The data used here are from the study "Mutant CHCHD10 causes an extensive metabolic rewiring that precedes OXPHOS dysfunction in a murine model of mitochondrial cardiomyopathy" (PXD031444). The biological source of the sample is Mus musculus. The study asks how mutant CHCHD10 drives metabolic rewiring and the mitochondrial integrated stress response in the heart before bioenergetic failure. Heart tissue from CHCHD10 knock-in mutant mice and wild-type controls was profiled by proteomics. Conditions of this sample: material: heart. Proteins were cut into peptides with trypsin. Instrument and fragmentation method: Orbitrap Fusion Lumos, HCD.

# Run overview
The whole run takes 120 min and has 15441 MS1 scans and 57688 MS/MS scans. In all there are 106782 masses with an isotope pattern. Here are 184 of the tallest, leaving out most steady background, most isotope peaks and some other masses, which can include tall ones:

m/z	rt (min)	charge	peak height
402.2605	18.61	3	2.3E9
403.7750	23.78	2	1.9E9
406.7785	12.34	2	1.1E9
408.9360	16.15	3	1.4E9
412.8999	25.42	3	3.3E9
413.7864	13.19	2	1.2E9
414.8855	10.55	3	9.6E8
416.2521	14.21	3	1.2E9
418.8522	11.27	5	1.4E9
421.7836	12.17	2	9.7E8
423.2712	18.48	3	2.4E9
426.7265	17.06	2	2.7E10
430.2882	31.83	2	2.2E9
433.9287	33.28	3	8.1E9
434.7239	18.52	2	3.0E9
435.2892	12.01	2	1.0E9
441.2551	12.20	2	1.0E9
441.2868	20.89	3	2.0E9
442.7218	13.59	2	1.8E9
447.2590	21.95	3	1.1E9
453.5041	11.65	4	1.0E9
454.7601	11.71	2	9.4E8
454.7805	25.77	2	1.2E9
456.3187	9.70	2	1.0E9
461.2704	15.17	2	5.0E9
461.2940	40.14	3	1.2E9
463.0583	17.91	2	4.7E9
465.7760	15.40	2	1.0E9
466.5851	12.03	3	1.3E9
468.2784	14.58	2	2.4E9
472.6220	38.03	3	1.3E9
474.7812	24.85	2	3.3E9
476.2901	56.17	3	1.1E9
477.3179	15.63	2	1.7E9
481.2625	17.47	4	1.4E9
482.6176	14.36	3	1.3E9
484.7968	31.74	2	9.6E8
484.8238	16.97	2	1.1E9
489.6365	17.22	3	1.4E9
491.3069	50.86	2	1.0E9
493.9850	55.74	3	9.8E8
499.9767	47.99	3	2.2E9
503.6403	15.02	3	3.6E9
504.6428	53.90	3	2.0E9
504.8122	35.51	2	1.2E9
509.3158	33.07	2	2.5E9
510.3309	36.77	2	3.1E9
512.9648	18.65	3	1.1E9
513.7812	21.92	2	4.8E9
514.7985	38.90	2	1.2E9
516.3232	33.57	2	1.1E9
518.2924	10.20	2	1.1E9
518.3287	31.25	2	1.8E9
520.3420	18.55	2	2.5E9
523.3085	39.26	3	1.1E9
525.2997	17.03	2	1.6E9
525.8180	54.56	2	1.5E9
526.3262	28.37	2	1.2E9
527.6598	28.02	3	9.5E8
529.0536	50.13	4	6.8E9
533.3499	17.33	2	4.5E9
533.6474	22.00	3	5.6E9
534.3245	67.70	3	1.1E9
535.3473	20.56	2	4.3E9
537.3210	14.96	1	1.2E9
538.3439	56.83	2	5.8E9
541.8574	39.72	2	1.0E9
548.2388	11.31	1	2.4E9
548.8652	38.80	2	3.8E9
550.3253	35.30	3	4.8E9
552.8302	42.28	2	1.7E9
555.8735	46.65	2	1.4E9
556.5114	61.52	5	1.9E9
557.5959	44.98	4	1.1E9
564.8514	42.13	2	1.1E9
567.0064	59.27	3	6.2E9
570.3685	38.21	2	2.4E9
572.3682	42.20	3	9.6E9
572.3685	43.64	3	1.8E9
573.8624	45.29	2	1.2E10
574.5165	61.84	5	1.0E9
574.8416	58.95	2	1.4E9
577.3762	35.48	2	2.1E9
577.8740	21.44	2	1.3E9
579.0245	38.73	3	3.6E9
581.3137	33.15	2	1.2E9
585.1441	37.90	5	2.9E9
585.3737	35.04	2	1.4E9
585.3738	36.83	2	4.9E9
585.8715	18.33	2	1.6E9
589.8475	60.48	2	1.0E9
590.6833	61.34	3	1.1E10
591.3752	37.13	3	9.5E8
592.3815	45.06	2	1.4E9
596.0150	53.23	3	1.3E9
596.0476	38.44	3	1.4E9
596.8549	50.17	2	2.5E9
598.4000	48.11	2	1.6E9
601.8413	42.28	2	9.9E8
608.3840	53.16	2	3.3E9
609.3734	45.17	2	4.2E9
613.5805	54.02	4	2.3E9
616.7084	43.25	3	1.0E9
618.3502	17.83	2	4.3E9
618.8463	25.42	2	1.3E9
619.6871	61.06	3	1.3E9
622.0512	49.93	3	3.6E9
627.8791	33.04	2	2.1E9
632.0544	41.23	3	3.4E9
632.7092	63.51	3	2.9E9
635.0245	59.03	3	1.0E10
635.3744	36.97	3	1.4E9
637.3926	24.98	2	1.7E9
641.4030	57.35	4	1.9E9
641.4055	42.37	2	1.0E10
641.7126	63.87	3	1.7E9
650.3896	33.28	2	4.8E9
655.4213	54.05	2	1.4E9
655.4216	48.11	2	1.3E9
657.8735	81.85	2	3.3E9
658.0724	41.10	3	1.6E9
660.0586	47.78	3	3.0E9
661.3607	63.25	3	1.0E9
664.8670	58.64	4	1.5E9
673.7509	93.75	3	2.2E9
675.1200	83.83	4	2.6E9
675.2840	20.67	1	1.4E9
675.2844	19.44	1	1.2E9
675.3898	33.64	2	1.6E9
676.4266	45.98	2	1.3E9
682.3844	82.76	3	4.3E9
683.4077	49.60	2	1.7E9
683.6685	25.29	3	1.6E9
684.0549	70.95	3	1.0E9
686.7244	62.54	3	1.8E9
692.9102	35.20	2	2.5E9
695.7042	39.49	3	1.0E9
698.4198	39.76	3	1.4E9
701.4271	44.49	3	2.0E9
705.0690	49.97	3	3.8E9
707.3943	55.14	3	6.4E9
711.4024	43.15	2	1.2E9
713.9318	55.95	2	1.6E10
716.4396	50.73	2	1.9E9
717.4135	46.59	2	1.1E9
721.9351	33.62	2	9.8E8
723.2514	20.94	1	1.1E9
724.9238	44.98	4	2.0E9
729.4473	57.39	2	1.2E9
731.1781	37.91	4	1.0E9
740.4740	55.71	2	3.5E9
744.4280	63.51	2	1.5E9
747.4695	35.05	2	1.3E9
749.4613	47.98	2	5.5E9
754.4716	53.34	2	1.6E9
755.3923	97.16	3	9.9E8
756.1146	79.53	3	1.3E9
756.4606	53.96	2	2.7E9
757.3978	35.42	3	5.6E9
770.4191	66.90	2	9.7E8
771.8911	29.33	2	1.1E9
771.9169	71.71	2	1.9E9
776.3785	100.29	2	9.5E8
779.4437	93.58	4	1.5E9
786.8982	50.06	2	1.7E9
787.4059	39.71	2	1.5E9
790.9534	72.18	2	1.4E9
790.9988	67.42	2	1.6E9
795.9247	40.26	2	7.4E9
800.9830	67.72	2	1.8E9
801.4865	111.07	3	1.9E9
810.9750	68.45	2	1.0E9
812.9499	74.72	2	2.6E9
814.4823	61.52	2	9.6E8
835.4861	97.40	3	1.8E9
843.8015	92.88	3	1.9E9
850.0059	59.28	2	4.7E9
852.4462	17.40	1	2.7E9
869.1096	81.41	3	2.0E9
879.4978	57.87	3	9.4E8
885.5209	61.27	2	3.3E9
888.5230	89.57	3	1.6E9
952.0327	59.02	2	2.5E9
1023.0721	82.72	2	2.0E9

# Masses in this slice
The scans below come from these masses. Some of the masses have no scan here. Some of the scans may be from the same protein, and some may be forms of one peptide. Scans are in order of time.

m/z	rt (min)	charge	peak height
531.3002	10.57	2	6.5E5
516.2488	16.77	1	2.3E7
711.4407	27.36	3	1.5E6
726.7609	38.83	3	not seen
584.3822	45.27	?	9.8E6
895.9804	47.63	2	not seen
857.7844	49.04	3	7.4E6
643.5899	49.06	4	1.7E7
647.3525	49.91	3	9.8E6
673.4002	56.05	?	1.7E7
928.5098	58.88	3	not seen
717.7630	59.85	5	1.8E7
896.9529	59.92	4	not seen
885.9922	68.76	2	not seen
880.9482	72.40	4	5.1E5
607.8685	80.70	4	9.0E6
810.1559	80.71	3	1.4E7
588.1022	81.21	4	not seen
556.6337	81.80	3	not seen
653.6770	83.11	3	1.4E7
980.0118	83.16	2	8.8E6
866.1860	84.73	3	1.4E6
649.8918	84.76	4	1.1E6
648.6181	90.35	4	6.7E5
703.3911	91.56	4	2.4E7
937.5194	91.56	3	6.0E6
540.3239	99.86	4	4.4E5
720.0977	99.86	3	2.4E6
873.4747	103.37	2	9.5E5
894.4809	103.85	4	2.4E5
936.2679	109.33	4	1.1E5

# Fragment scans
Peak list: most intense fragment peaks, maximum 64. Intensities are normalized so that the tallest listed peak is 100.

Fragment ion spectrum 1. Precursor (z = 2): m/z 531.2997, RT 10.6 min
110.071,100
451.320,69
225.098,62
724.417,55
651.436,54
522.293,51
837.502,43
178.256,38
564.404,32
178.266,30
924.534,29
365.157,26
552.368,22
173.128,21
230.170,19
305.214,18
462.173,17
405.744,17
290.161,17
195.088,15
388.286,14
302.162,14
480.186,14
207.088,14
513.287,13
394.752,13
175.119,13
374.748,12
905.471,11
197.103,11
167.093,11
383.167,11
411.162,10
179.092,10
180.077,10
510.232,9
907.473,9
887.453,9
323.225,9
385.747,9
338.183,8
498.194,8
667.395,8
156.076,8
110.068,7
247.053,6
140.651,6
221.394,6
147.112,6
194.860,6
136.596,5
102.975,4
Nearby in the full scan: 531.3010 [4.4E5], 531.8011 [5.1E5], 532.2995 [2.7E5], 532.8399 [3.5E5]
Possible identities: {"HSIGDTK[TMTpro]": "99%"}
Source protein: Glutaminase kidney isoform, mitochondrial (Gls, D3Z7P3)
Matched peaks: Imm-H (110.071), y1 (451.320), b2 (225.098), y4 (724.417), precursor-H2O^2+ (522.293), y5 (837.502), y6 (924.534), y2 (552.368), whole tag (305.214), b2-H2O (207.088), a2 (197.103), b5 (510.232), b3 (338.183), y3 (667.395)

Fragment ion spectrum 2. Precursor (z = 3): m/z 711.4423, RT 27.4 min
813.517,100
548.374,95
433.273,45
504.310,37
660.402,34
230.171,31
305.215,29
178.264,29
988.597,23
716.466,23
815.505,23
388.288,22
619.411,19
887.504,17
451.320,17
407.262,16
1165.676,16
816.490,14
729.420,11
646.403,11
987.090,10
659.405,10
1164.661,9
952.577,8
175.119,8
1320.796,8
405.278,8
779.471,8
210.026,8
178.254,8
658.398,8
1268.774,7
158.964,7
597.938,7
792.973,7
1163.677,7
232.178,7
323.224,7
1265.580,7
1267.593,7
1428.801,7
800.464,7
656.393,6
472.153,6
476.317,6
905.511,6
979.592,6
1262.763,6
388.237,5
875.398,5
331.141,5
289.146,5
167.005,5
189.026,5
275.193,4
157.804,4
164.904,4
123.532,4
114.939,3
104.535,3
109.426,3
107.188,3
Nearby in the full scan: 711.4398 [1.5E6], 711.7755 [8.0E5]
Possible identities: {"[TMTpro]-QAPQASK[TMTpro]PPAPK[TMTpro]": "99%"}
Source protein: Oxidation resistance protein 1 (Oxr1, Q4KMM3)
Matched peaks: y5 (813.517), y2 (548.374), b1 (433.273), b2 (504.310), b7^2+ (660.402), whole tag (305.215), y4 (716.466), y3 (619.411), y1 (451.320), y5^2+ (407.262), int. PQASK[TMTpro] (816.490), b4 (729.420), a1 (405.278), b10^2+ (792.973), b5 (800.464), a2 (476.317)

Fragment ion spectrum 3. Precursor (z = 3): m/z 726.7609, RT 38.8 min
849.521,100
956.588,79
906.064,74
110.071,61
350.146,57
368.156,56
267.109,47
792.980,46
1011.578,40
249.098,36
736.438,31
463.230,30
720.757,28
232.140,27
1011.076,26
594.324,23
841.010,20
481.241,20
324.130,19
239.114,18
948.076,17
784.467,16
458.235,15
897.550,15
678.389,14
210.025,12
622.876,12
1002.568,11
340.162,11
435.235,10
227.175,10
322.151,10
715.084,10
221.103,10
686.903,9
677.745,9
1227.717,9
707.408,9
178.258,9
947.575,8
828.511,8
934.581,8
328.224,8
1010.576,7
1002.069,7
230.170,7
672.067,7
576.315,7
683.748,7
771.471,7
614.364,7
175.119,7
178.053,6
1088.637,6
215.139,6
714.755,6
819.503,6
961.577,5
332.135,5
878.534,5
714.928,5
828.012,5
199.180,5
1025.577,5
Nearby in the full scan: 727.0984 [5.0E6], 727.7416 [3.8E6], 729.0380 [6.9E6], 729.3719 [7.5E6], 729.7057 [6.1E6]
Possible identities: {"[Acetyl]-SHTILLVQPTK[TMTpro]RPEGR": "99%"}
Source protein: Enhancer of rudimentary homolog (Erh, P84089)
Matched peaks: y12^2+ (849.521), y14^2+ (956.588), y13^2+ (906.064), Imm-H (110.071), b3-H2O (350.146), b3 (368.156), b2 (267.109), y11^2+ (792.980), b2-H2O (249.098), y10^2+ (736.438), b4-H2O (463.230), precursor-H2O^3+ (720.757), y2 (232.140), b5 (594.324), y12-NH3^2+ (841.010), b4 (481.241), a2 (239.114), y14-NH3^2+ (948.076), y11-NH3^2+ (784.467), y4 (458.235), y13-NH3^2+ (897.550), y9-NH3^2+ (678.389), y8^2+ (622.876), a3 (340.162), int. IL (227.175), y9^2+ (686.903), y8-NH3 (1227.717), b6 (707.408), y14-H2O^2+ (947.575), int. TIL (328.224), b5-H2O (576.315), y15^3+ (683.748), y8-NH3^2+ (614.364), y1 (175.119), int. TI (215.139), int. IL-CO (199.180)

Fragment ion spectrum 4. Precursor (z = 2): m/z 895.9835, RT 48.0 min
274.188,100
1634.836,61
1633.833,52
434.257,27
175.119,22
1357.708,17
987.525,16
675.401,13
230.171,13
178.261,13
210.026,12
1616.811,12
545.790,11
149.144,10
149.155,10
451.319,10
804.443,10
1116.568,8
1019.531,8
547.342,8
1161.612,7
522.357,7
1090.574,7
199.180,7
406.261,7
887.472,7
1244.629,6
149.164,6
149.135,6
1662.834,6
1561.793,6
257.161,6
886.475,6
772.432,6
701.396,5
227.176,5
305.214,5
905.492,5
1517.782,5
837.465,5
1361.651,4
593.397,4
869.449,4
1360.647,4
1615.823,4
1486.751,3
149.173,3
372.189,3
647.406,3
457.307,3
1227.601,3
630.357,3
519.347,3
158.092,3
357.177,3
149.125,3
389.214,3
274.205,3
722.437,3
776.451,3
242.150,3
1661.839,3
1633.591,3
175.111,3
Possible identities: {"[TMTpro]-ELQETNAALQDVR": "99%"}
Source protein: Cartilage oligomeric matrix protein (Comp, Q9R0G6)
Matched peaks: y2 (274.188), b1 (434.257), y1 (175.119), y12 (1357.708), y9 (987.525), b3 (675.401), b4 (804.443), y10 (1116.568), b6 (1019.531), b2 (547.342), b8 (1161.612), b7 (1090.574), a1 (406.261), precursor-NH3^2+ (887.472), y11 (1244.629), y2-NH3 (257.161), y8 (886.475), y7 (772.432), y6 (701.396), whole tag (305.214), b5 (905.492), b11 (1517.782), y8-NH3 (869.449), y3-NH3 (372.189), a3 (647.406), y11-NH3 (1227.601), y5 (630.357), a2 (519.347), y1-NH3 (158.092), int. LQD (357.177), y3 (389.214), a4 (776.451), int. LQ (242.150)

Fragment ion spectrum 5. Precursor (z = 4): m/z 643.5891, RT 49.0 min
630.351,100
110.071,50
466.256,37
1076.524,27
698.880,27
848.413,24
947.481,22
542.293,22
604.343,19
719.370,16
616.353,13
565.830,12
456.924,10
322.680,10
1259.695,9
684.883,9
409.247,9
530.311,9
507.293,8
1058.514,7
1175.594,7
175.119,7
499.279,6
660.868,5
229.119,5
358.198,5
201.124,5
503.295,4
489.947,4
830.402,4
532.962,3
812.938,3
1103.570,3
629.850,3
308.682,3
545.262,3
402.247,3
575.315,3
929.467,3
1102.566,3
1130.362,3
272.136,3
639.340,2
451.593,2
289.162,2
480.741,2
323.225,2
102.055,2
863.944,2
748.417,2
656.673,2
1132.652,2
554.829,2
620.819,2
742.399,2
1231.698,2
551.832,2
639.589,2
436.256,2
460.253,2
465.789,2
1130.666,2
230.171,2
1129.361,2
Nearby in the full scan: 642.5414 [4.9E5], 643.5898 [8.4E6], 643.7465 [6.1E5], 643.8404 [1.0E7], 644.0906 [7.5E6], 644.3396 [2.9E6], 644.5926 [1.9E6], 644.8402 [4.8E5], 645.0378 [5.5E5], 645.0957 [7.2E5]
Possible identities: {"[TMTpro]-LRQDLEAEHVEVEDTTLNR": "99%"}
Source protein: BolA-like protein 2 (Bola2, Q8BGS2)
Matched peaks: b8^2+ (630.351), Imm-H (110.071), b9^3+ (466.256), y9 (1076.524), b9^2+ (698.880), y7 (848.413), y8 (947.481), b11^3+ (542.293), y5 (604.343), y6 (719.370), b7^2+ (565.830), b8 (1259.695), b4^2+ (409.247), b6^2+ (530.311), y9-H2O (1058.514), y10 (1175.594), y1 (175.119), b10^3+ (499.279), int. DL (229.119), int. DL-CO (201.124), y4 (503.295), y7-H2O (830.402), b11^2+ (812.938), y3 (402.247), b12^3+ (575.315), y8-H2O (929.467), y2-NH3 (272.136), precursor-NH3^4+ (639.340), y2 (289.162), Imm-E (102.055), b10^2+ (748.417), b14^3+ (656.673), a8 (1231.698), precursor-NH3^4+ M+1 (639.589), b5^2+ (465.789)

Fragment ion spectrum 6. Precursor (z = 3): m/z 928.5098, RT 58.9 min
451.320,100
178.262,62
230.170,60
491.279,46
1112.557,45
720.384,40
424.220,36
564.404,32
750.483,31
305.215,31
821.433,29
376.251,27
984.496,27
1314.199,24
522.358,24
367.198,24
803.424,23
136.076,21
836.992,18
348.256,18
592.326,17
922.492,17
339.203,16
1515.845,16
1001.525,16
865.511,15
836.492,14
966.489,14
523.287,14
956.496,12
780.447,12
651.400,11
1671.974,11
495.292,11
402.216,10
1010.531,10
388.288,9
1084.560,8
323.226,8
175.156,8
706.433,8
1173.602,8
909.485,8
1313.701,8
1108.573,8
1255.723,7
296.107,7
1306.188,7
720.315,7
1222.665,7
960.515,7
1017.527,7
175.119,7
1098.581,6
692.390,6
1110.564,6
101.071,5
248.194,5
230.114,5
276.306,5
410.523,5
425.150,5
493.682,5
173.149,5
Possible identities: {"[TMTpro]-ADTQTYQPYNK[TMTpro]DWIK[TMTpro]": "99%"}
Source protein: Enhancer of rudimentary homolog (Erh, P84089)
Matched peaks: y1 (451.320), b2 (491.279), b7 (1112.557), b4 (720.384), y2 (564.404), y3 (750.483), whole tag (305.215), b5 (821.433), b1 (376.251), b6 (984.496), b5-H2O (803.424), Imm-Y (136.076), y8^2+ M+1 (836.992), a1 (348.256), b3 (592.326), int. PYNK[TMTpro]D (922.492), y4 (865.511), y8^2+ (836.492), b6-H2O (966.489), a6 (956.496), y8 (1671.974), a7 (1084.560), y6^2+ (706.433), int. PYNK[TMTpro]DW (1108.573), b12^2+ (1017.527), a4 (692.390), b13^2+ (1110.564), Imm-Q (101.071), int. TQ (230.114)

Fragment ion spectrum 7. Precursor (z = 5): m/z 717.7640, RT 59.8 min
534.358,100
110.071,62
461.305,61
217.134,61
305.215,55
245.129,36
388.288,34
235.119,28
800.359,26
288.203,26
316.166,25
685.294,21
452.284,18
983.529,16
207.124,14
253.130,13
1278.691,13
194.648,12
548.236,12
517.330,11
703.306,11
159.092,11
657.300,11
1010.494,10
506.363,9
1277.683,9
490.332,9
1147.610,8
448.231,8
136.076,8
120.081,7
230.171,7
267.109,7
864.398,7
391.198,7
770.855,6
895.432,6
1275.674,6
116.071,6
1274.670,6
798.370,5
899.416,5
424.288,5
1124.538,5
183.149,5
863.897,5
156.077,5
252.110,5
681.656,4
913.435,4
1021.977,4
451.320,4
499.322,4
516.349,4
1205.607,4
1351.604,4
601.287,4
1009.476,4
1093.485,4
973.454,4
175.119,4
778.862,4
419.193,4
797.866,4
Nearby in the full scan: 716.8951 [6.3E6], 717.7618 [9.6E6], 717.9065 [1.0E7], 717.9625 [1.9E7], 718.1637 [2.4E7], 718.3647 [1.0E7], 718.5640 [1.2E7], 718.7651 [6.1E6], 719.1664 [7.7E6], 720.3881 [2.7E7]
Possible identities: {"TK[TMTpro]PFAWGDGNHTLFHNPHVNPLPTGYEHP": "90%"}
Source protein: Cytochrome c oxidase subunit 6A2, mitochondrial (Cox6a2, P43023)
Matched peaks: b2 (534.358), Imm-H (110.071), whole tag (305.215), y2-H2O (235.119), y7 (800.359), int. PFA (316.166), y6-H2O (685.294), y2 (253.130), int. PTGYE (548.236), b2-NH3 (517.330), y6 (703.306), Imm-W (159.092), y9 (1010.494), a2 (506.363), int. NPHV (448.231), Imm-Y (136.076), Imm-F (120.081), y8-H2O (895.432), y1 (116.071), y10 (1124.538), y8 (913.435), b2-H2O (516.349), y11-H2O (1205.607), int. PTGY (419.193)

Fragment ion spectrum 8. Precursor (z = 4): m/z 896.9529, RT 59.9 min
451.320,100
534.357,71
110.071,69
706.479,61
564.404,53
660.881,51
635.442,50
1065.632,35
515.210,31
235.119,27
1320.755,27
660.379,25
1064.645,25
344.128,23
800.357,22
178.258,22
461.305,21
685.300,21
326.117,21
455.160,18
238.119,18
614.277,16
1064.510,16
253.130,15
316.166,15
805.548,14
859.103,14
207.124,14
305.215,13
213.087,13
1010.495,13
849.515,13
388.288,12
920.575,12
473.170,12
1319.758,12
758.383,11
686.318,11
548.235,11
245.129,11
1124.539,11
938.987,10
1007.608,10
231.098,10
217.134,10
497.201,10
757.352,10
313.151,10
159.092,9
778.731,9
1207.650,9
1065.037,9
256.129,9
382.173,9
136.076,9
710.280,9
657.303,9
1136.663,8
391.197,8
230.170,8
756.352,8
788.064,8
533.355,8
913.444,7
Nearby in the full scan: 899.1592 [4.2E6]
Same neutral mass as scan 7, in a different charge state and at about the same time. Shared peaks include scan 7's b2, y2, y7, y8, y9 and y10.
Possible identities: {"TK[TMTpro]PFAWGDGNHTLFHNPHVNPLPTGYEHP": "90%"}
Source protein: Cytochrome c oxidase subunit 6A2, mitochondrial (Cox6a2, P43023)
Matched peaks: b2 (534.357), Imm-H (110.071), y2-H2O (235.119), y7 (800.357), y6-H2O (685.300), int. PTG-H2O (238.119), y2 (253.130), int. PFA (316.166), b20^3+ (859.103), whole tag (305.215), y9 (1010.495), b5 (849.515), b11^2+ (758.383), int. PTGYE (548.235), y10 (1124.539), b14^2+ (938.987), Imm-W (159.092), b8 (1207.650), int. PTG (256.129), y3 (382.173), Imm-Y (136.076), b18^3+ (788.064), y8 (913.444)

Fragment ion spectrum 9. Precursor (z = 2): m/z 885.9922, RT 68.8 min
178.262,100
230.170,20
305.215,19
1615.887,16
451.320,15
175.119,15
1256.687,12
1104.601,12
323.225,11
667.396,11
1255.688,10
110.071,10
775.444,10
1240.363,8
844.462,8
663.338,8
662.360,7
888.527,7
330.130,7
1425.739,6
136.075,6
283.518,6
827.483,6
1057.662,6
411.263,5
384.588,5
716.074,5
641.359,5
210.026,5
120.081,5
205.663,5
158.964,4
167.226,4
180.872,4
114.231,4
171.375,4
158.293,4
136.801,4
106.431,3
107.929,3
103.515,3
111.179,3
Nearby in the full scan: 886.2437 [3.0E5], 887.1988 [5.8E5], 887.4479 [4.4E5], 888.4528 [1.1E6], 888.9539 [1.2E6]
Possible identities: unassigned

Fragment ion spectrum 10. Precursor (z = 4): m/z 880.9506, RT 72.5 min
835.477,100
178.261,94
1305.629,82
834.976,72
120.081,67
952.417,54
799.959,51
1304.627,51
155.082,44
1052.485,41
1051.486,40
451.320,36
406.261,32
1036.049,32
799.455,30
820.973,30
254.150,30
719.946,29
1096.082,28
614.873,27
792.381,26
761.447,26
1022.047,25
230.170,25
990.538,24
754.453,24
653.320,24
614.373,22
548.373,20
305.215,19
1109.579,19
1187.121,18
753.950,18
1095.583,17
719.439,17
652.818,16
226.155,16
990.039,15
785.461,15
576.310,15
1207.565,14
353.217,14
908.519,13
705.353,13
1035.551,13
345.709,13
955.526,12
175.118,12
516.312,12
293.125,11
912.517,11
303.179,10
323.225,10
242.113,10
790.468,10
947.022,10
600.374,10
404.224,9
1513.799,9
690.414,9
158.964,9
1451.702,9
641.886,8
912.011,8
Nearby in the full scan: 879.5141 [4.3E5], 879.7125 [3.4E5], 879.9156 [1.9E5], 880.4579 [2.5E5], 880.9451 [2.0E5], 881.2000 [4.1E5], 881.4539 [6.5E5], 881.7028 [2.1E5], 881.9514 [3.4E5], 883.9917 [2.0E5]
Possible identities: {"[TMTpro]-TP[Oxidation]GLSVRPVPLC[Carbamidomethyl]APGSC[Carbamidomethyl]FPGVVC[Carbamidomethyl]SETATGAR": "65%"}
Source protein: Cartilage oligomeric matrix protein (Comp, Q9R0G6), if the peptide is right
Matched peaks: b13^2+ M+1 (835.477), b13^2+ (834.976), Imm-F (120.081), y9 (952.417), b12^2+ M+1 (799.959), y13 (1304.627), y10 M+1 (1052.485), y10 (1051.486), b1 (406.261), b17^2+ M+1 (1036.049), b12^2+ (799.455), int. PGV (254.150), b11^2+ M+1 (719.946), b9^2+ M+1 (614.873), y8 (792.381), y13^2+ M+1 (653.320), b9^2+ (614.373), whole tag (305.215), b11^2+ (719.439), y13^2+ (652.818), y6 (576.310), y12 (1207.565), int. PGVV (353.217), y7 (705.353), b17^2+ (1035.551), b16^2+ (955.526), y1 (175.118), b7^2+ (516.312), b15^2+ M+1 (912.517), y3 (303.179), int. PGS (242.113), b16-NH3^2+ (947.022), y4 (404.224), y14 (1451.702), b15^2+ (912.011)

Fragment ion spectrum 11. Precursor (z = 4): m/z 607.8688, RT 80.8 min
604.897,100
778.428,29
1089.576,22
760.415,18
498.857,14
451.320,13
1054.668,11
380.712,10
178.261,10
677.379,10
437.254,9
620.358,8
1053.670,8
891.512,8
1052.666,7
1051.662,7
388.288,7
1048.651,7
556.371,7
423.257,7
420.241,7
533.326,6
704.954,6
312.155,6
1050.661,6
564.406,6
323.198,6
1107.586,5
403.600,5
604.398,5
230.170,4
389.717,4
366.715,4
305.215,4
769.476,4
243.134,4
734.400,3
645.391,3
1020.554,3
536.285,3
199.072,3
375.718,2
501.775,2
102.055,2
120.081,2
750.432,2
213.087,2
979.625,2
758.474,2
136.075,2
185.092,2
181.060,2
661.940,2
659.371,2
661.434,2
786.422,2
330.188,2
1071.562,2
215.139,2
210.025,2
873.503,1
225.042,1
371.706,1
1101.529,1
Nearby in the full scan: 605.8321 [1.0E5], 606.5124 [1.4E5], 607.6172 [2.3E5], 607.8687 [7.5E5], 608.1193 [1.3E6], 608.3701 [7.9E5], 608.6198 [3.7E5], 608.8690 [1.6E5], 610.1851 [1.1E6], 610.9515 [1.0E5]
Possible identities: {"[TMTpro]-DLSGTLESIPDK[TMTpro]LK[TMTpro]": "99%"}
Source protein: Apolipoprotein C-I (Apoc1, P34928)
Matched peaks: y5^2+ (604.897), b5 (778.428), b8-H2O (1089.576), b5-H2O (760.415), y3^2+ (498.857), y1 (451.320), b4 (677.379), b3 (620.358), b6 (891.512), y4^2+ (556.371), b1 (420.241), b2 (533.326), y7^2+ (704.954), y2 (564.406), b8 (1107.586), y5^3+ (403.600), whole tag (305.215), y8^2+ (769.476), int. LE (243.134), int. PDK[TMTpro] (645.391), b7 (1020.554), Imm-E (102.055), a5 (750.432), int. PD (213.087), int. IPDK[TMTpro] (758.474), int. PD-CO (185.092), y6^2+ M+1 (661.940), b4-H2O (659.371), y6^2+ (661.434), int. TL (215.139), b6-H2O (873.503)

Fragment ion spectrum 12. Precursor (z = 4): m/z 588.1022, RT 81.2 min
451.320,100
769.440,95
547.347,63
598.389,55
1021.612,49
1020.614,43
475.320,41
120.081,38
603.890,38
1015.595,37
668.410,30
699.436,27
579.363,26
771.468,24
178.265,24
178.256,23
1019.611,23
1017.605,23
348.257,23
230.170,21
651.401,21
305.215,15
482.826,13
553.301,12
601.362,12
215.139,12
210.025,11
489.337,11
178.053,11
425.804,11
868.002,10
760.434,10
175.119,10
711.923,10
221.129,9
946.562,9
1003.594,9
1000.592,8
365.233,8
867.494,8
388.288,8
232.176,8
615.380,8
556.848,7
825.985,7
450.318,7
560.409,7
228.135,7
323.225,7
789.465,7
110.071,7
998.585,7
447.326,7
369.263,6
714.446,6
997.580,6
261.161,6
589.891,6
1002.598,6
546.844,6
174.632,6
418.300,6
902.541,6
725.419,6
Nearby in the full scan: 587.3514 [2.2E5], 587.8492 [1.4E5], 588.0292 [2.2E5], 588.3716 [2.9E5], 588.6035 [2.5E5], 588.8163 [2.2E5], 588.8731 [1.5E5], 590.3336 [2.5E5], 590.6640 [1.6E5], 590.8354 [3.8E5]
Possible identities: {"[TMTpro]-K[TMTpro]LNELESDLTFK[TMTpro]": "99%"}
Source protein: Pyridoxal-dependent decarboxylase domain-containing protein 1 (Pdxdc1, Q99K01)
Matched peaks: y1 (451.320), b8^2+ (769.440), b4^2+ (547.347), y2 (598.389), Imm-F (120.081), b5^2+ (603.890), b6^2+ (668.410), y3 (699.436), whole tag (305.215), b3^2+ (482.826), int. LT (215.139), b2^2+ (425.804), b10-H2O^2+ M+1 (868.002), b8-H2O^2+ (760.434), b7^2+ (711.923), b10-H2O^2+ (867.494), b9^2+ (825.985), int. LN (228.135), b1^2+ (369.263)

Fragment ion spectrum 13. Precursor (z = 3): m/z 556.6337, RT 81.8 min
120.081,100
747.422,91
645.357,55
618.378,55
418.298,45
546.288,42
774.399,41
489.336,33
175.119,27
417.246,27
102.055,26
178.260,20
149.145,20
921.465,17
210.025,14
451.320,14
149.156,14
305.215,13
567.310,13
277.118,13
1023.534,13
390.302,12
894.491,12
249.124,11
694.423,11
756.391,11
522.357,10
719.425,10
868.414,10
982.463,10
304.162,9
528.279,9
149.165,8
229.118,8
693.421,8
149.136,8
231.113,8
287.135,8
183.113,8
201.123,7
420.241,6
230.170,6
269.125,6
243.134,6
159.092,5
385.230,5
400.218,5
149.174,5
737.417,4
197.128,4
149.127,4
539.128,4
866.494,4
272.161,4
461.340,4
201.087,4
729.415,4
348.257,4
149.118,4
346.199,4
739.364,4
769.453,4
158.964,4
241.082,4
Possible identities: {"[TMTpro]-IAEEFEVELER": "99%"}
Source protein: Pyruvate carboxylase, mitochondrial (Pc, Q05920)
Matched peaks: Imm-F (120.081), b4 (747.422), y5 (645.357), b3 (618.378), b1 (418.298), y4 (546.288), y6 (774.399), b2 (489.336), y1 (175.119), y3 (417.246), Imm-E (102.055), y7 (921.465), whole tag (305.215), int. EF (277.118), b6 (1023.534), a1 (390.302), b5 (894.491), int. EF-CO (249.124), y6-H2O (756.391), a4 (719.425), y2 (304.162), y4-H2O (528.279), int. EV (229.118), y2-NH3 (287.135), int. EV-CO (201.123), int. EL (243.134), y3-NH3 (400.218), a5 (866.494), a2 (461.340), int. AE (201.087), b4-H2O (729.415)

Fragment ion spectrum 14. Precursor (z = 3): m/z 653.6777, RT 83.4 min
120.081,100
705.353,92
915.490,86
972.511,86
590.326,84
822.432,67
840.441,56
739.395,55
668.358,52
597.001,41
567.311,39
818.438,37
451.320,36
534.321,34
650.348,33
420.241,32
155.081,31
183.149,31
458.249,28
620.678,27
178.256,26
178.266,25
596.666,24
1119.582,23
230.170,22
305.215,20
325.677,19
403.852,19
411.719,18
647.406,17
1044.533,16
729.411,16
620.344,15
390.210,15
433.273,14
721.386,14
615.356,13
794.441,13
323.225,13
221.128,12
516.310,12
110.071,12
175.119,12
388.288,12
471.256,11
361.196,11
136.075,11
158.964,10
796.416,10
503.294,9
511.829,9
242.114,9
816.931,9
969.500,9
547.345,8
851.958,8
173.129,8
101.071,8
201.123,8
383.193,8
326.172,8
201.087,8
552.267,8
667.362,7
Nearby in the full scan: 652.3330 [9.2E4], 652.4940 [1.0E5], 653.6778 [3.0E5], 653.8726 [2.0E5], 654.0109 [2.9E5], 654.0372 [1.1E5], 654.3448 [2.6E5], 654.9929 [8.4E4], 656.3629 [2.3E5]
Possible identities: {"[TMTpro]-DFTATFGPLDSLNTR": "99%"}
Source protein: Pyruvate carboxylase, mitochondrial (Pc, Q05920)
Matched peaks: Imm-F (120.081), y6 (705.353), y8 (915.490), y9 (972.511), y5 (590.326), b5-H2O (822.432), b5 (840.441), b4 (739.395), b3 (668.358), b2 (567.311), y7 (818.438), b3-H2O (650.348), b1 (420.241), int. GP (155.081), y8^2+ (458.249), y10 (1119.582), whole tag (305.215), b7 (1044.533), y3 (390.210), b4-H2O (721.386), y1 (175.119), y4 (503.294), b6-H2O (969.500), int. SL-CO (173.129), int. SL (201.123), int. GPLD (383.193), int. PLD (326.172)

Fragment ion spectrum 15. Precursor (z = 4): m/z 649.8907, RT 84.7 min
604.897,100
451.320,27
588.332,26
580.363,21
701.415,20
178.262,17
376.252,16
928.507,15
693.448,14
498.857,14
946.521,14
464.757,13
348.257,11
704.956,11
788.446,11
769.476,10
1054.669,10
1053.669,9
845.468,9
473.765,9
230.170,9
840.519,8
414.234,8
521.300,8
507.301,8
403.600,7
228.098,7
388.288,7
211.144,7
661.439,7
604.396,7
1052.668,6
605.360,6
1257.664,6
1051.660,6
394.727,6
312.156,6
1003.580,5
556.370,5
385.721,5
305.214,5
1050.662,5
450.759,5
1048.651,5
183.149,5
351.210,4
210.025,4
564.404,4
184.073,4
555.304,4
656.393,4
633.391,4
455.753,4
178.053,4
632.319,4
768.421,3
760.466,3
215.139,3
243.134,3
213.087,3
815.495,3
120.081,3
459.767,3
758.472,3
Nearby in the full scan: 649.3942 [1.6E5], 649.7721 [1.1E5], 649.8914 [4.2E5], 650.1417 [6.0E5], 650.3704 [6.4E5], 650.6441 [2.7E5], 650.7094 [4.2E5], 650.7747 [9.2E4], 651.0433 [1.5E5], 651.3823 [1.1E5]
Compared with scan 11, the neutral mass is about 168.09 Da heavier. Shared peaks include scan 11's y2, y3^2+, y4^2+, y5^2+, y5^3+, y6^2+, y7^2+ and y8^2+. Moved by the same mass: that scan's b1 to 588.332 (b3 here), b2 to 701.415 (b4 here), b3 to 788.446 (b5 here), b4 to 845.468 (b6 here), b5 to 946.521 (b7 here).
Possible identities: {"[TMTpro]-APDLSGTLESIPDK[TMTpro]LK[TMTpro]": "99%"}
Source protein: Apolipoprotein C-I (Apoc1, P34928)
Matched peaks: y5^2+ (604.897), y1 (451.320), b3 (588.332), b4 (701.415), b1 (376.252), b7-H2O (928.507), y3^2+ (498.857), b7 (946.521), a1 (348.257), y7^2+ (704.956), b5 (788.446), y8^2+ (769.476), b6 (845.468), y5^3+ (403.600), int. IP (211.144), y6^2+ (661.439), b10-H2O (1257.664), y4^2+ (556.370), whole tag (305.214), int. IP-CO (183.149), y2 (564.404), y8-H2O^2+ (760.466), int. TL (215.139), int. LE (243.134), int. PD (213.087), int. IPDK[TMTpro] (758.472)

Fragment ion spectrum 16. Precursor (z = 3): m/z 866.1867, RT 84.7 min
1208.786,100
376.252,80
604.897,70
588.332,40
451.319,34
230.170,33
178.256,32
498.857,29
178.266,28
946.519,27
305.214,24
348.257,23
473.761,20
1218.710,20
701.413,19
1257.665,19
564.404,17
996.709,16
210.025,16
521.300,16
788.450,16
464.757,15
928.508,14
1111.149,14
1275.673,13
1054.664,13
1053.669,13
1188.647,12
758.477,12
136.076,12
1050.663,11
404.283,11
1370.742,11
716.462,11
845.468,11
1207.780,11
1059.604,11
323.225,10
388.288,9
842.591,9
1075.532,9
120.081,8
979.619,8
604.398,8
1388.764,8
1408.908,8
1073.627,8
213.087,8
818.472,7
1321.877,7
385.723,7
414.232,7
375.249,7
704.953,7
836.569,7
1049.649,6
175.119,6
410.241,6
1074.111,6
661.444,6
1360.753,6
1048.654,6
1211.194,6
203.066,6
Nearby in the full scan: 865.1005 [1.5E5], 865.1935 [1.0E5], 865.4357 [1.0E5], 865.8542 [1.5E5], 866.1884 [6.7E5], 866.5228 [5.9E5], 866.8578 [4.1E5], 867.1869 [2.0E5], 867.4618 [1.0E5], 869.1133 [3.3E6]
Same neutral mass as scan 15, in a different charge state and at about the same time. The peaks in common include scan 15's b6, b7, y1, y2, y3^2+, y5^2+, y6^2+ and y7^2+.
Possible identities: {"[TMTpro]-APDLSGTLESIPDK[TMTpro]LK[TMTpro]": "99%"}
Source protein: Apolipoprotein C-I (Apoc1, P34928)
Matched peaks: y5 (1208.786), b1 (376.252), y5^2+ (604.897), b3 (588.332), y1 (451.319), y3^2+ (498.857), b7 (946.519), whole tag (305.214), a1 (348.257), b4 (701.413), b10-H2O (1257.665), y2 (564.404), y3 (996.709), b5 (788.450), b7-H2O (928.508), y15^2+ (1111.149), b10 (1275.673), b9 (1188.647), int. IPDK[TMTpro] (758.477), b11-H2O (1370.742), b6 (845.468), b8 (1059.604), b11 (1388.764), y7 (1408.908), b15^2+ (1073.627), int. PD (213.087), y6 (1321.877), y7^2+ (704.953), y6^2+ (661.444)

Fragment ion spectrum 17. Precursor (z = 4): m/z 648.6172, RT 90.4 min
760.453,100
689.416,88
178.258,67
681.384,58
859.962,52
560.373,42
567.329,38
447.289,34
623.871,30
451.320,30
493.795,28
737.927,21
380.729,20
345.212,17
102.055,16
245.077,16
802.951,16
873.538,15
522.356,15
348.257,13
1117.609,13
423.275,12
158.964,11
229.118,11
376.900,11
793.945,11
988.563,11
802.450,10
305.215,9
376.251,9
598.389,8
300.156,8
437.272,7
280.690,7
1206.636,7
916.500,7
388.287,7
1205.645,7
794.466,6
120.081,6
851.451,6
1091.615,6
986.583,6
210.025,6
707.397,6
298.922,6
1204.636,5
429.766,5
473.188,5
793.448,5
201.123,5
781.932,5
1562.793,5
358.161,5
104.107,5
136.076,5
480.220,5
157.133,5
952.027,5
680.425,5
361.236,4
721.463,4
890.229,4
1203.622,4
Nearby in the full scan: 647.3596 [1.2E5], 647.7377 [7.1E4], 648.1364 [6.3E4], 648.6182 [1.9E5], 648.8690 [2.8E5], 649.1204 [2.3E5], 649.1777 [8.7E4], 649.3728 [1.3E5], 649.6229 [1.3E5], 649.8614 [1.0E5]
Possible identities: {"[TMTpro]-AALEAIDELDLFGAHGGRK[TMTpro]": "99%"}
Source protein: Phosphorylase b kinase regulatory subunit alpha, liver isoform (Phka2, Q8BWJ3)
Matched peaks: b5 (760.453), b4 (689.416), y10^2+ (681.384), y13^2+ (859.962), b3 (560.373), y8^2+ (567.329), b2 (447.289), y9^2+ (623.871), y1 (451.320), y7^2+ (493.795), y11^2+ (737.927), Imm-E (102.055), int. DE (245.077), y12^2+ M+1 (802.951), b6 (873.538), a1 (348.257), b8 (1117.609), int. ID (229.118), b7 (988.563), y12^2+ (802.450), whole tag (305.215), b1 (376.251), int. AID (300.156), y14^2+ (916.500), Imm-F (120.081), y13-NH3^2+ (851.451), y7 (986.583), y5^2+ (429.766), int. DELD (473.188), y12-H2O^2+ (793.448), int. ID-CO (201.123), int. IDE (358.161), y15^2+ (952.027), y4^2+ (361.236), y4 (721.463)

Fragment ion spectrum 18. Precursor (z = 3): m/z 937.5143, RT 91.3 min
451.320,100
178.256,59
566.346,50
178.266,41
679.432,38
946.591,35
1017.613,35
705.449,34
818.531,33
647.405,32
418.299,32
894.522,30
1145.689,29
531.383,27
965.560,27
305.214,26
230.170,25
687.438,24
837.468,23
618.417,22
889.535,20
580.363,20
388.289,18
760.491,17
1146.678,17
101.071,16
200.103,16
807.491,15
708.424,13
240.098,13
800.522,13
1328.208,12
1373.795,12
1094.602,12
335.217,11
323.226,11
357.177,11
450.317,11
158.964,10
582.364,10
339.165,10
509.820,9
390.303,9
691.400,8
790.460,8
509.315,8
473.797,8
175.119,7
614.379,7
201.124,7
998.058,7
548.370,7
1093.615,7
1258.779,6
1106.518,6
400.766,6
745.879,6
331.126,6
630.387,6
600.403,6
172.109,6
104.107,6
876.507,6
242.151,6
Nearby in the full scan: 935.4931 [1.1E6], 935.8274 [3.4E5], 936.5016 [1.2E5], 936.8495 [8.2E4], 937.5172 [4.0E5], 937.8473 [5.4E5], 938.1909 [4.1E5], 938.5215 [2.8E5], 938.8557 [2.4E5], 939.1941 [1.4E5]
Possible identities: {"[TMTpro]-LISSLQAQLDQSEQASQLDK[TMTpro]": "90%"}
Source protein: Golgb1 protein (Golgb1, B2RWW2)
Matched peaks: y1 (451.320), y2 (566.346), y3 (679.432), b6 (946.591), b4 (705.449), b5 (818.531), b1 (418.299), y5 (894.522), b8 (1145.689), b2 (531.383), y6 (965.560), whole tag (305.214), b4-H2O (687.438), b3 (618.417), Imm-Q (101.071), int. QA (200.103), y4 (807.491), b5-H2O (800.522), b10 (1373.795), int. QLD (357.177), a1 (390.303), y4-NH3 (790.460), int. IS (201.124), y7 (1093.615), b9 (1258.779), int. DQS (331.126), b3-H2O (600.403), int. QA-CO (172.109), y5-H2O (876.507), int. LQ (242.151)

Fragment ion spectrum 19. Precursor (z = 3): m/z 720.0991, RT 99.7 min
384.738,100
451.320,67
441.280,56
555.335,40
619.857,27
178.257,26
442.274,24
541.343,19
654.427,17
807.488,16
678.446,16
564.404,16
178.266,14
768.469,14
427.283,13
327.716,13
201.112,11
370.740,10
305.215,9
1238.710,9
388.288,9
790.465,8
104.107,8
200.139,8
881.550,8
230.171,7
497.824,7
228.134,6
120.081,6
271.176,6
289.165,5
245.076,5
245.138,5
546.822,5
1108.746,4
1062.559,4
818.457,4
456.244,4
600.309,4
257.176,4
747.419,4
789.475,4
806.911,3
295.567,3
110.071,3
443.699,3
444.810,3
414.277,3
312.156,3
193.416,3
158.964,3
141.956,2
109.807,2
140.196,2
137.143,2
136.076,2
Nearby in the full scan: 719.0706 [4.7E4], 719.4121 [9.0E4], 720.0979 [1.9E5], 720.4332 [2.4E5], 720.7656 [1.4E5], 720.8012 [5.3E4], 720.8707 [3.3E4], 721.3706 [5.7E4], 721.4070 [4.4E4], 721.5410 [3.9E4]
Possible identities: {"[TMTpro]-HVLNLLDEIENIK[TMTpro]": "99%"}
Source protein: Exocyst complex component 4 (Exoc4, O35382)
Matched peaks: b4^2+ (384.738), y1 (451.320), b5^2+ (441.280), b7^2+ (555.335), b8^2+ (619.857), b1 (442.274), b2 (541.343), b3 (654.427), y4 (807.488), y3 (678.446), y2 (564.404), b4 (768.469), b3^2+ (327.716), whole tag (305.215), b8 (1238.710), y4-NH3 (790.465), int. LN-CO (200.139), b5 (881.550), b6^2+ (497.824), int. LN (228.134), b2^2+ (271.176), int. DE (245.076), b7-NH3^2+ (546.822), int. NLLD (456.244), y4-H2O (789.475), Imm-H (110.071), a1 (414.277)

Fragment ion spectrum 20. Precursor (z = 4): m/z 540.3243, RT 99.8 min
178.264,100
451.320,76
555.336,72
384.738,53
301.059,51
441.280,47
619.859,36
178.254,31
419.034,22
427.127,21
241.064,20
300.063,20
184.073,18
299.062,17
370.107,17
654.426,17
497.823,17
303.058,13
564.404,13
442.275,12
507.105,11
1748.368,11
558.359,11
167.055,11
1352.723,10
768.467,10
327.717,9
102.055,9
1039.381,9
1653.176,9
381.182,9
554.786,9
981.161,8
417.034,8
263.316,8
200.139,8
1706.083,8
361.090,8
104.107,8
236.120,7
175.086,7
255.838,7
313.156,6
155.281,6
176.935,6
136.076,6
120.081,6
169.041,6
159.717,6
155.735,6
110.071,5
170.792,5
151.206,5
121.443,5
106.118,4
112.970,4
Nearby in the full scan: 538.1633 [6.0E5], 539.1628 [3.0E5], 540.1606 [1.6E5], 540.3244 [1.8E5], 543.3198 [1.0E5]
Same neutral mass as scan 19, at another charge and at about the same time. The peaks in common include scan 19's b4, b4^2+, b5^2+, b6^2+, b7^2+, b8^2+, y1 and y2.
Possible identities: {"[TMTpro]-HVLNLLDEIENIK[TMTpro]": "99%"}
Source protein: Exocyst complex component 4 (Exoc4, O35382)
Matched peaks: y1 (451.320), b7^2+ (555.336), b4^2+ (384.738), b5^2+ (441.280), b8^2+ (619.859), b3 (654.426), b6^2+ (497.823), y2 (564.404), b1 (442.275), b4 (768.467), b3^2+ (327.717), Imm-E (102.055), Imm-H (110.071)

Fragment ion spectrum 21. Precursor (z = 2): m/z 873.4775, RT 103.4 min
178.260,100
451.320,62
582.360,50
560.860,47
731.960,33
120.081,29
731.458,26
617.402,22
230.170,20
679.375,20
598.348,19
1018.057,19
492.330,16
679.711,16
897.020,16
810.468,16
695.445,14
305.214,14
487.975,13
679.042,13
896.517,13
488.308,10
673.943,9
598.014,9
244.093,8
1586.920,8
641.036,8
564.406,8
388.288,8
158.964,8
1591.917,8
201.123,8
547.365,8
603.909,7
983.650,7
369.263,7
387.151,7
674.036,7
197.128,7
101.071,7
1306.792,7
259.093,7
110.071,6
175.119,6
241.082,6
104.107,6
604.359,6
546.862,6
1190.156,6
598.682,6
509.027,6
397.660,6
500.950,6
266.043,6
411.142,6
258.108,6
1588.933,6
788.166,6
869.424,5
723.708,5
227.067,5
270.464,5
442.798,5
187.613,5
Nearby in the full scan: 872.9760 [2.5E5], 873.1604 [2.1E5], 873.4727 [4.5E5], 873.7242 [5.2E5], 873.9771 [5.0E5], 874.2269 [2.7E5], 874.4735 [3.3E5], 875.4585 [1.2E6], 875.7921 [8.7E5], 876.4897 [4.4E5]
Possible identities: unknown

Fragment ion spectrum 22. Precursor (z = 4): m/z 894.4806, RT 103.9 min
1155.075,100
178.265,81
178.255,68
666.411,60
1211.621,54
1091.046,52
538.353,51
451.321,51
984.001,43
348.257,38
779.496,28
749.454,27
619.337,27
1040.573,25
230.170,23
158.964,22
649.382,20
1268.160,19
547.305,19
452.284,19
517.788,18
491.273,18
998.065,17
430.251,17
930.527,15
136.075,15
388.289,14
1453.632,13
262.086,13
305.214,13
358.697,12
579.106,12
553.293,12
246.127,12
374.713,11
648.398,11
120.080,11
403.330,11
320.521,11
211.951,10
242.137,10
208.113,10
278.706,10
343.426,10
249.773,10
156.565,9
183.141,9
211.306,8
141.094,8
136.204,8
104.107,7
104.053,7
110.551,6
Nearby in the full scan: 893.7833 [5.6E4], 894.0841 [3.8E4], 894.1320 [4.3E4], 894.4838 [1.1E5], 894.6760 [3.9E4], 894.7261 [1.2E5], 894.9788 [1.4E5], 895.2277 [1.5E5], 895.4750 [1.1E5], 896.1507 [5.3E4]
Possible identities: {"[TMTpro]-FSPLMTAEGLGTRGEDVDQLITC[Carbamidomethyl]IQSK[TMTpro]": "90%"}
Source protein: Pyridoxal-dependent decarboxylase domain-containing protein 1 (Pdxdc1, Q99K01)
Matched peaks: b19^2+ (1155.075), y3 (666.411), b20^2+ (1211.621), b18^2+ (1091.046), y2 (538.353), y1 (451.321), b16^2+ (984.001), y4 (779.496), b4 (749.454), y6 (1040.573), y3-NH3 (649.382), b21^2+ (1268.160), b1 (452.284), int. TC[Carbamidomethyl] (262.086), whole tag (305.214), y3-H2O (648.398), Imm-F (120.080), Imm-M (104.053)

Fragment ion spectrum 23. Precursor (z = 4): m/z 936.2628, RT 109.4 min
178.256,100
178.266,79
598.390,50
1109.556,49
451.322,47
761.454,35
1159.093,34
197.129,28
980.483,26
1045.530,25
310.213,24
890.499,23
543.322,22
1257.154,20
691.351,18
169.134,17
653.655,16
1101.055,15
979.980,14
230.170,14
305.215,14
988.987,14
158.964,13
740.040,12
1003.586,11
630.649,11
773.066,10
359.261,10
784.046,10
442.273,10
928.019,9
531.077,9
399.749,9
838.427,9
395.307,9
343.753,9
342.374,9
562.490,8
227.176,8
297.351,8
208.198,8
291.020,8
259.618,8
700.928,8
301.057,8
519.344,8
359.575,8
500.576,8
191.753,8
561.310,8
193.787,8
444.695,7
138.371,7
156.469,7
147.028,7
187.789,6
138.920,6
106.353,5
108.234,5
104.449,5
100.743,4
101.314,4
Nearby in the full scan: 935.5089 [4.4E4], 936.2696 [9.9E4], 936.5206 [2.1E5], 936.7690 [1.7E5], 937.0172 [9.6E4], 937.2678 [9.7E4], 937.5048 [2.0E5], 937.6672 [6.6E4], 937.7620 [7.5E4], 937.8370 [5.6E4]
Possible identities: {"[TMTpro]-HTPPDVEREPPDQSSIQVPVLLLEYFK[TMTpro]": "99%"}
Source protein: E3 ubiquitin-protein ligase DTX3L (Dtx3l, Q3UIR3)
Matched peaks: y2 (598.390), b17^2+ (1109.556), y1 (451.322), y3 (761.454), b18^2+ (1159.093), int. VP (197.129), b15-NH3^2+ (980.483), b16^2+ (1045.530), int. PVL (310.213), y4 (890.499), b2 (543.322), b20^2+ (1257.154), int. VP-CO (169.134), b17-NH3^2+ (1101.055), b15-H2O^2+ (979.980), whole tag (305.215), b15^2+ (988.987), b17^3+ (740.040), y5 (1003.586), b14^3+ (630.649), b18^3+ (773.066), b1 (442.273), b20^3+ (838.427), int. LL (227.176)

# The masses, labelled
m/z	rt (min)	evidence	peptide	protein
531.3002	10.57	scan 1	HSIGDTK[TMTpro]	Gls
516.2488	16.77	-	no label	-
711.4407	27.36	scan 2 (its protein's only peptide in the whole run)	[TMTpro]-QAPQASK[TMTpro]PPAPK[TMTpro]	Oxr1 (rests on one peptide)
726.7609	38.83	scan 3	[Acetyl]-SHTILLVQPTK[TMTpro]RPEGR	Erh
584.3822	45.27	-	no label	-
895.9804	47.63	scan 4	[TMTpro]-ELQETNAALQDVR	Comp
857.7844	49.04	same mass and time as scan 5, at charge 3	[TMTpro]-LRQDLEAEHVEVEDTTLNR	Bola2
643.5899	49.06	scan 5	[TMTpro]-LRQDLEAEHVEVEDTTLNR	Bola2
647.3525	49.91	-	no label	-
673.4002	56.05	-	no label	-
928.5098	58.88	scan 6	[TMTpro]-ADTQTYQPYNK[TMTpro]DWIK[TMTpro]	Erh
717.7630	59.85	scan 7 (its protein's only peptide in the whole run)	TK[TMTpro]PFAWGDGNHTLFHNPHVNPLPTGYEHP	Cox6a2 (rests on one peptide)
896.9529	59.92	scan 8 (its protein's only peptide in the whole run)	TK[TMTpro]PFAWGDGNHTLFHNPHVNPLPTGYEHP	Cox6a2 (rests on one peptide)
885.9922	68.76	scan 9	no label	-
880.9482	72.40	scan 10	[TMTpro]-TP[Oxidation]GLSVRPVPLC[Carbamidomethyl]APGSC[Carbamidomethyl]FPGVVC[Carbamidomethyl]SETATGAR (uncertain)	Comp, if the peptide is right
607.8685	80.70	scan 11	[TMTpro]-DLSGTLESIPDK[TMTpro]LK[TMTpro]	Apoc1
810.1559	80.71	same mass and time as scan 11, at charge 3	[TMTpro]-DLSGTLESIPDK[TMTpro]LK[TMTpro]	Apoc1
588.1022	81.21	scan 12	[TMTpro]-K[TMTpro]LNELESDLTFK[TMTpro]	Pdxdc1
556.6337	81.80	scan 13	[TMTpro]-IAEEFEVELER	Pc
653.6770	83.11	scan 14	[TMTpro]-DFTATFGPLDSLNTR	Pc
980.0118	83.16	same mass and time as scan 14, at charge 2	[TMTpro]-DFTATFGPLDSLNTR	Pc
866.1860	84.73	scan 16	[TMTpro]-APDLSGTLESIPDK[TMTpro]LK[TMTpro]	Apoc1
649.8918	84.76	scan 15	[TMTpro]-APDLSGTLESIPDK[TMTpro]LK[TMTpro]	Apoc1
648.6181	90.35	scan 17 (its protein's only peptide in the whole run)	[TMTpro]-AALEAIDELDLFGAHGGRK[TMTpro]	Phka2 (rests on one peptide)
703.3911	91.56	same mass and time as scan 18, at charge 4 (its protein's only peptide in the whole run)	[TMTpro]-LISSLQAQLDQSEQASQLDK[TMTpro]	Golgb1 (rests on one peptide)
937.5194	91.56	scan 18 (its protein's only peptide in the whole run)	[TMTpro]-LISSLQAQLDQSEQASQLDK[TMTpro]	Golgb1 (rests on one peptide)
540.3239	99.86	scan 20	[TMTpro]-HVLNLLDEIENIK[TMTpro]	Exoc4
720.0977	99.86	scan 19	[TMTpro]-HVLNLLDEIENIK[TMTpro]	Exoc4
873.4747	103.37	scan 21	no label	-
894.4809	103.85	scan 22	[TMTpro]-FSPLMTAEGLGTRGEDVDQLITC[Carbamidomethyl]IQSK[TMTpro]	Pdxdc1
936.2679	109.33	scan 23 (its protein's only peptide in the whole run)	[TMTpro]-HTPPDVEREPPDQSSIQVPVLLLEYFK[TMTpro]	Dtx3l (rests on one peptide)

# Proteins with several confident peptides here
- Scans 3 and 6: 2 peptides of Enhancer of rudimentary homolog (Erh, P84089). These scans cover residues 2-17 and 74-88 of its 104 residues.
- Scans 11, 15 and 16: 2 peptides of Apolipoprotein C-I (Apoc1, P34928). These scans cover residues 27-42 of its 88 residues.
- Scans 12 and 22: 2 peptides of Pyridoxal-dependent decarboxylase domain-containing protein 1 (Pdxdc1, Q99K01). These scans cover residues 459-485 and 551-562 of its 787 residues.
- Scans 13 and 14: 2 peptides of Pyruvate carboxylase, mitochondrial (Pc, Q05920). These scans cover residues 1022-1036 and 1044-1054 of its 1178 residues.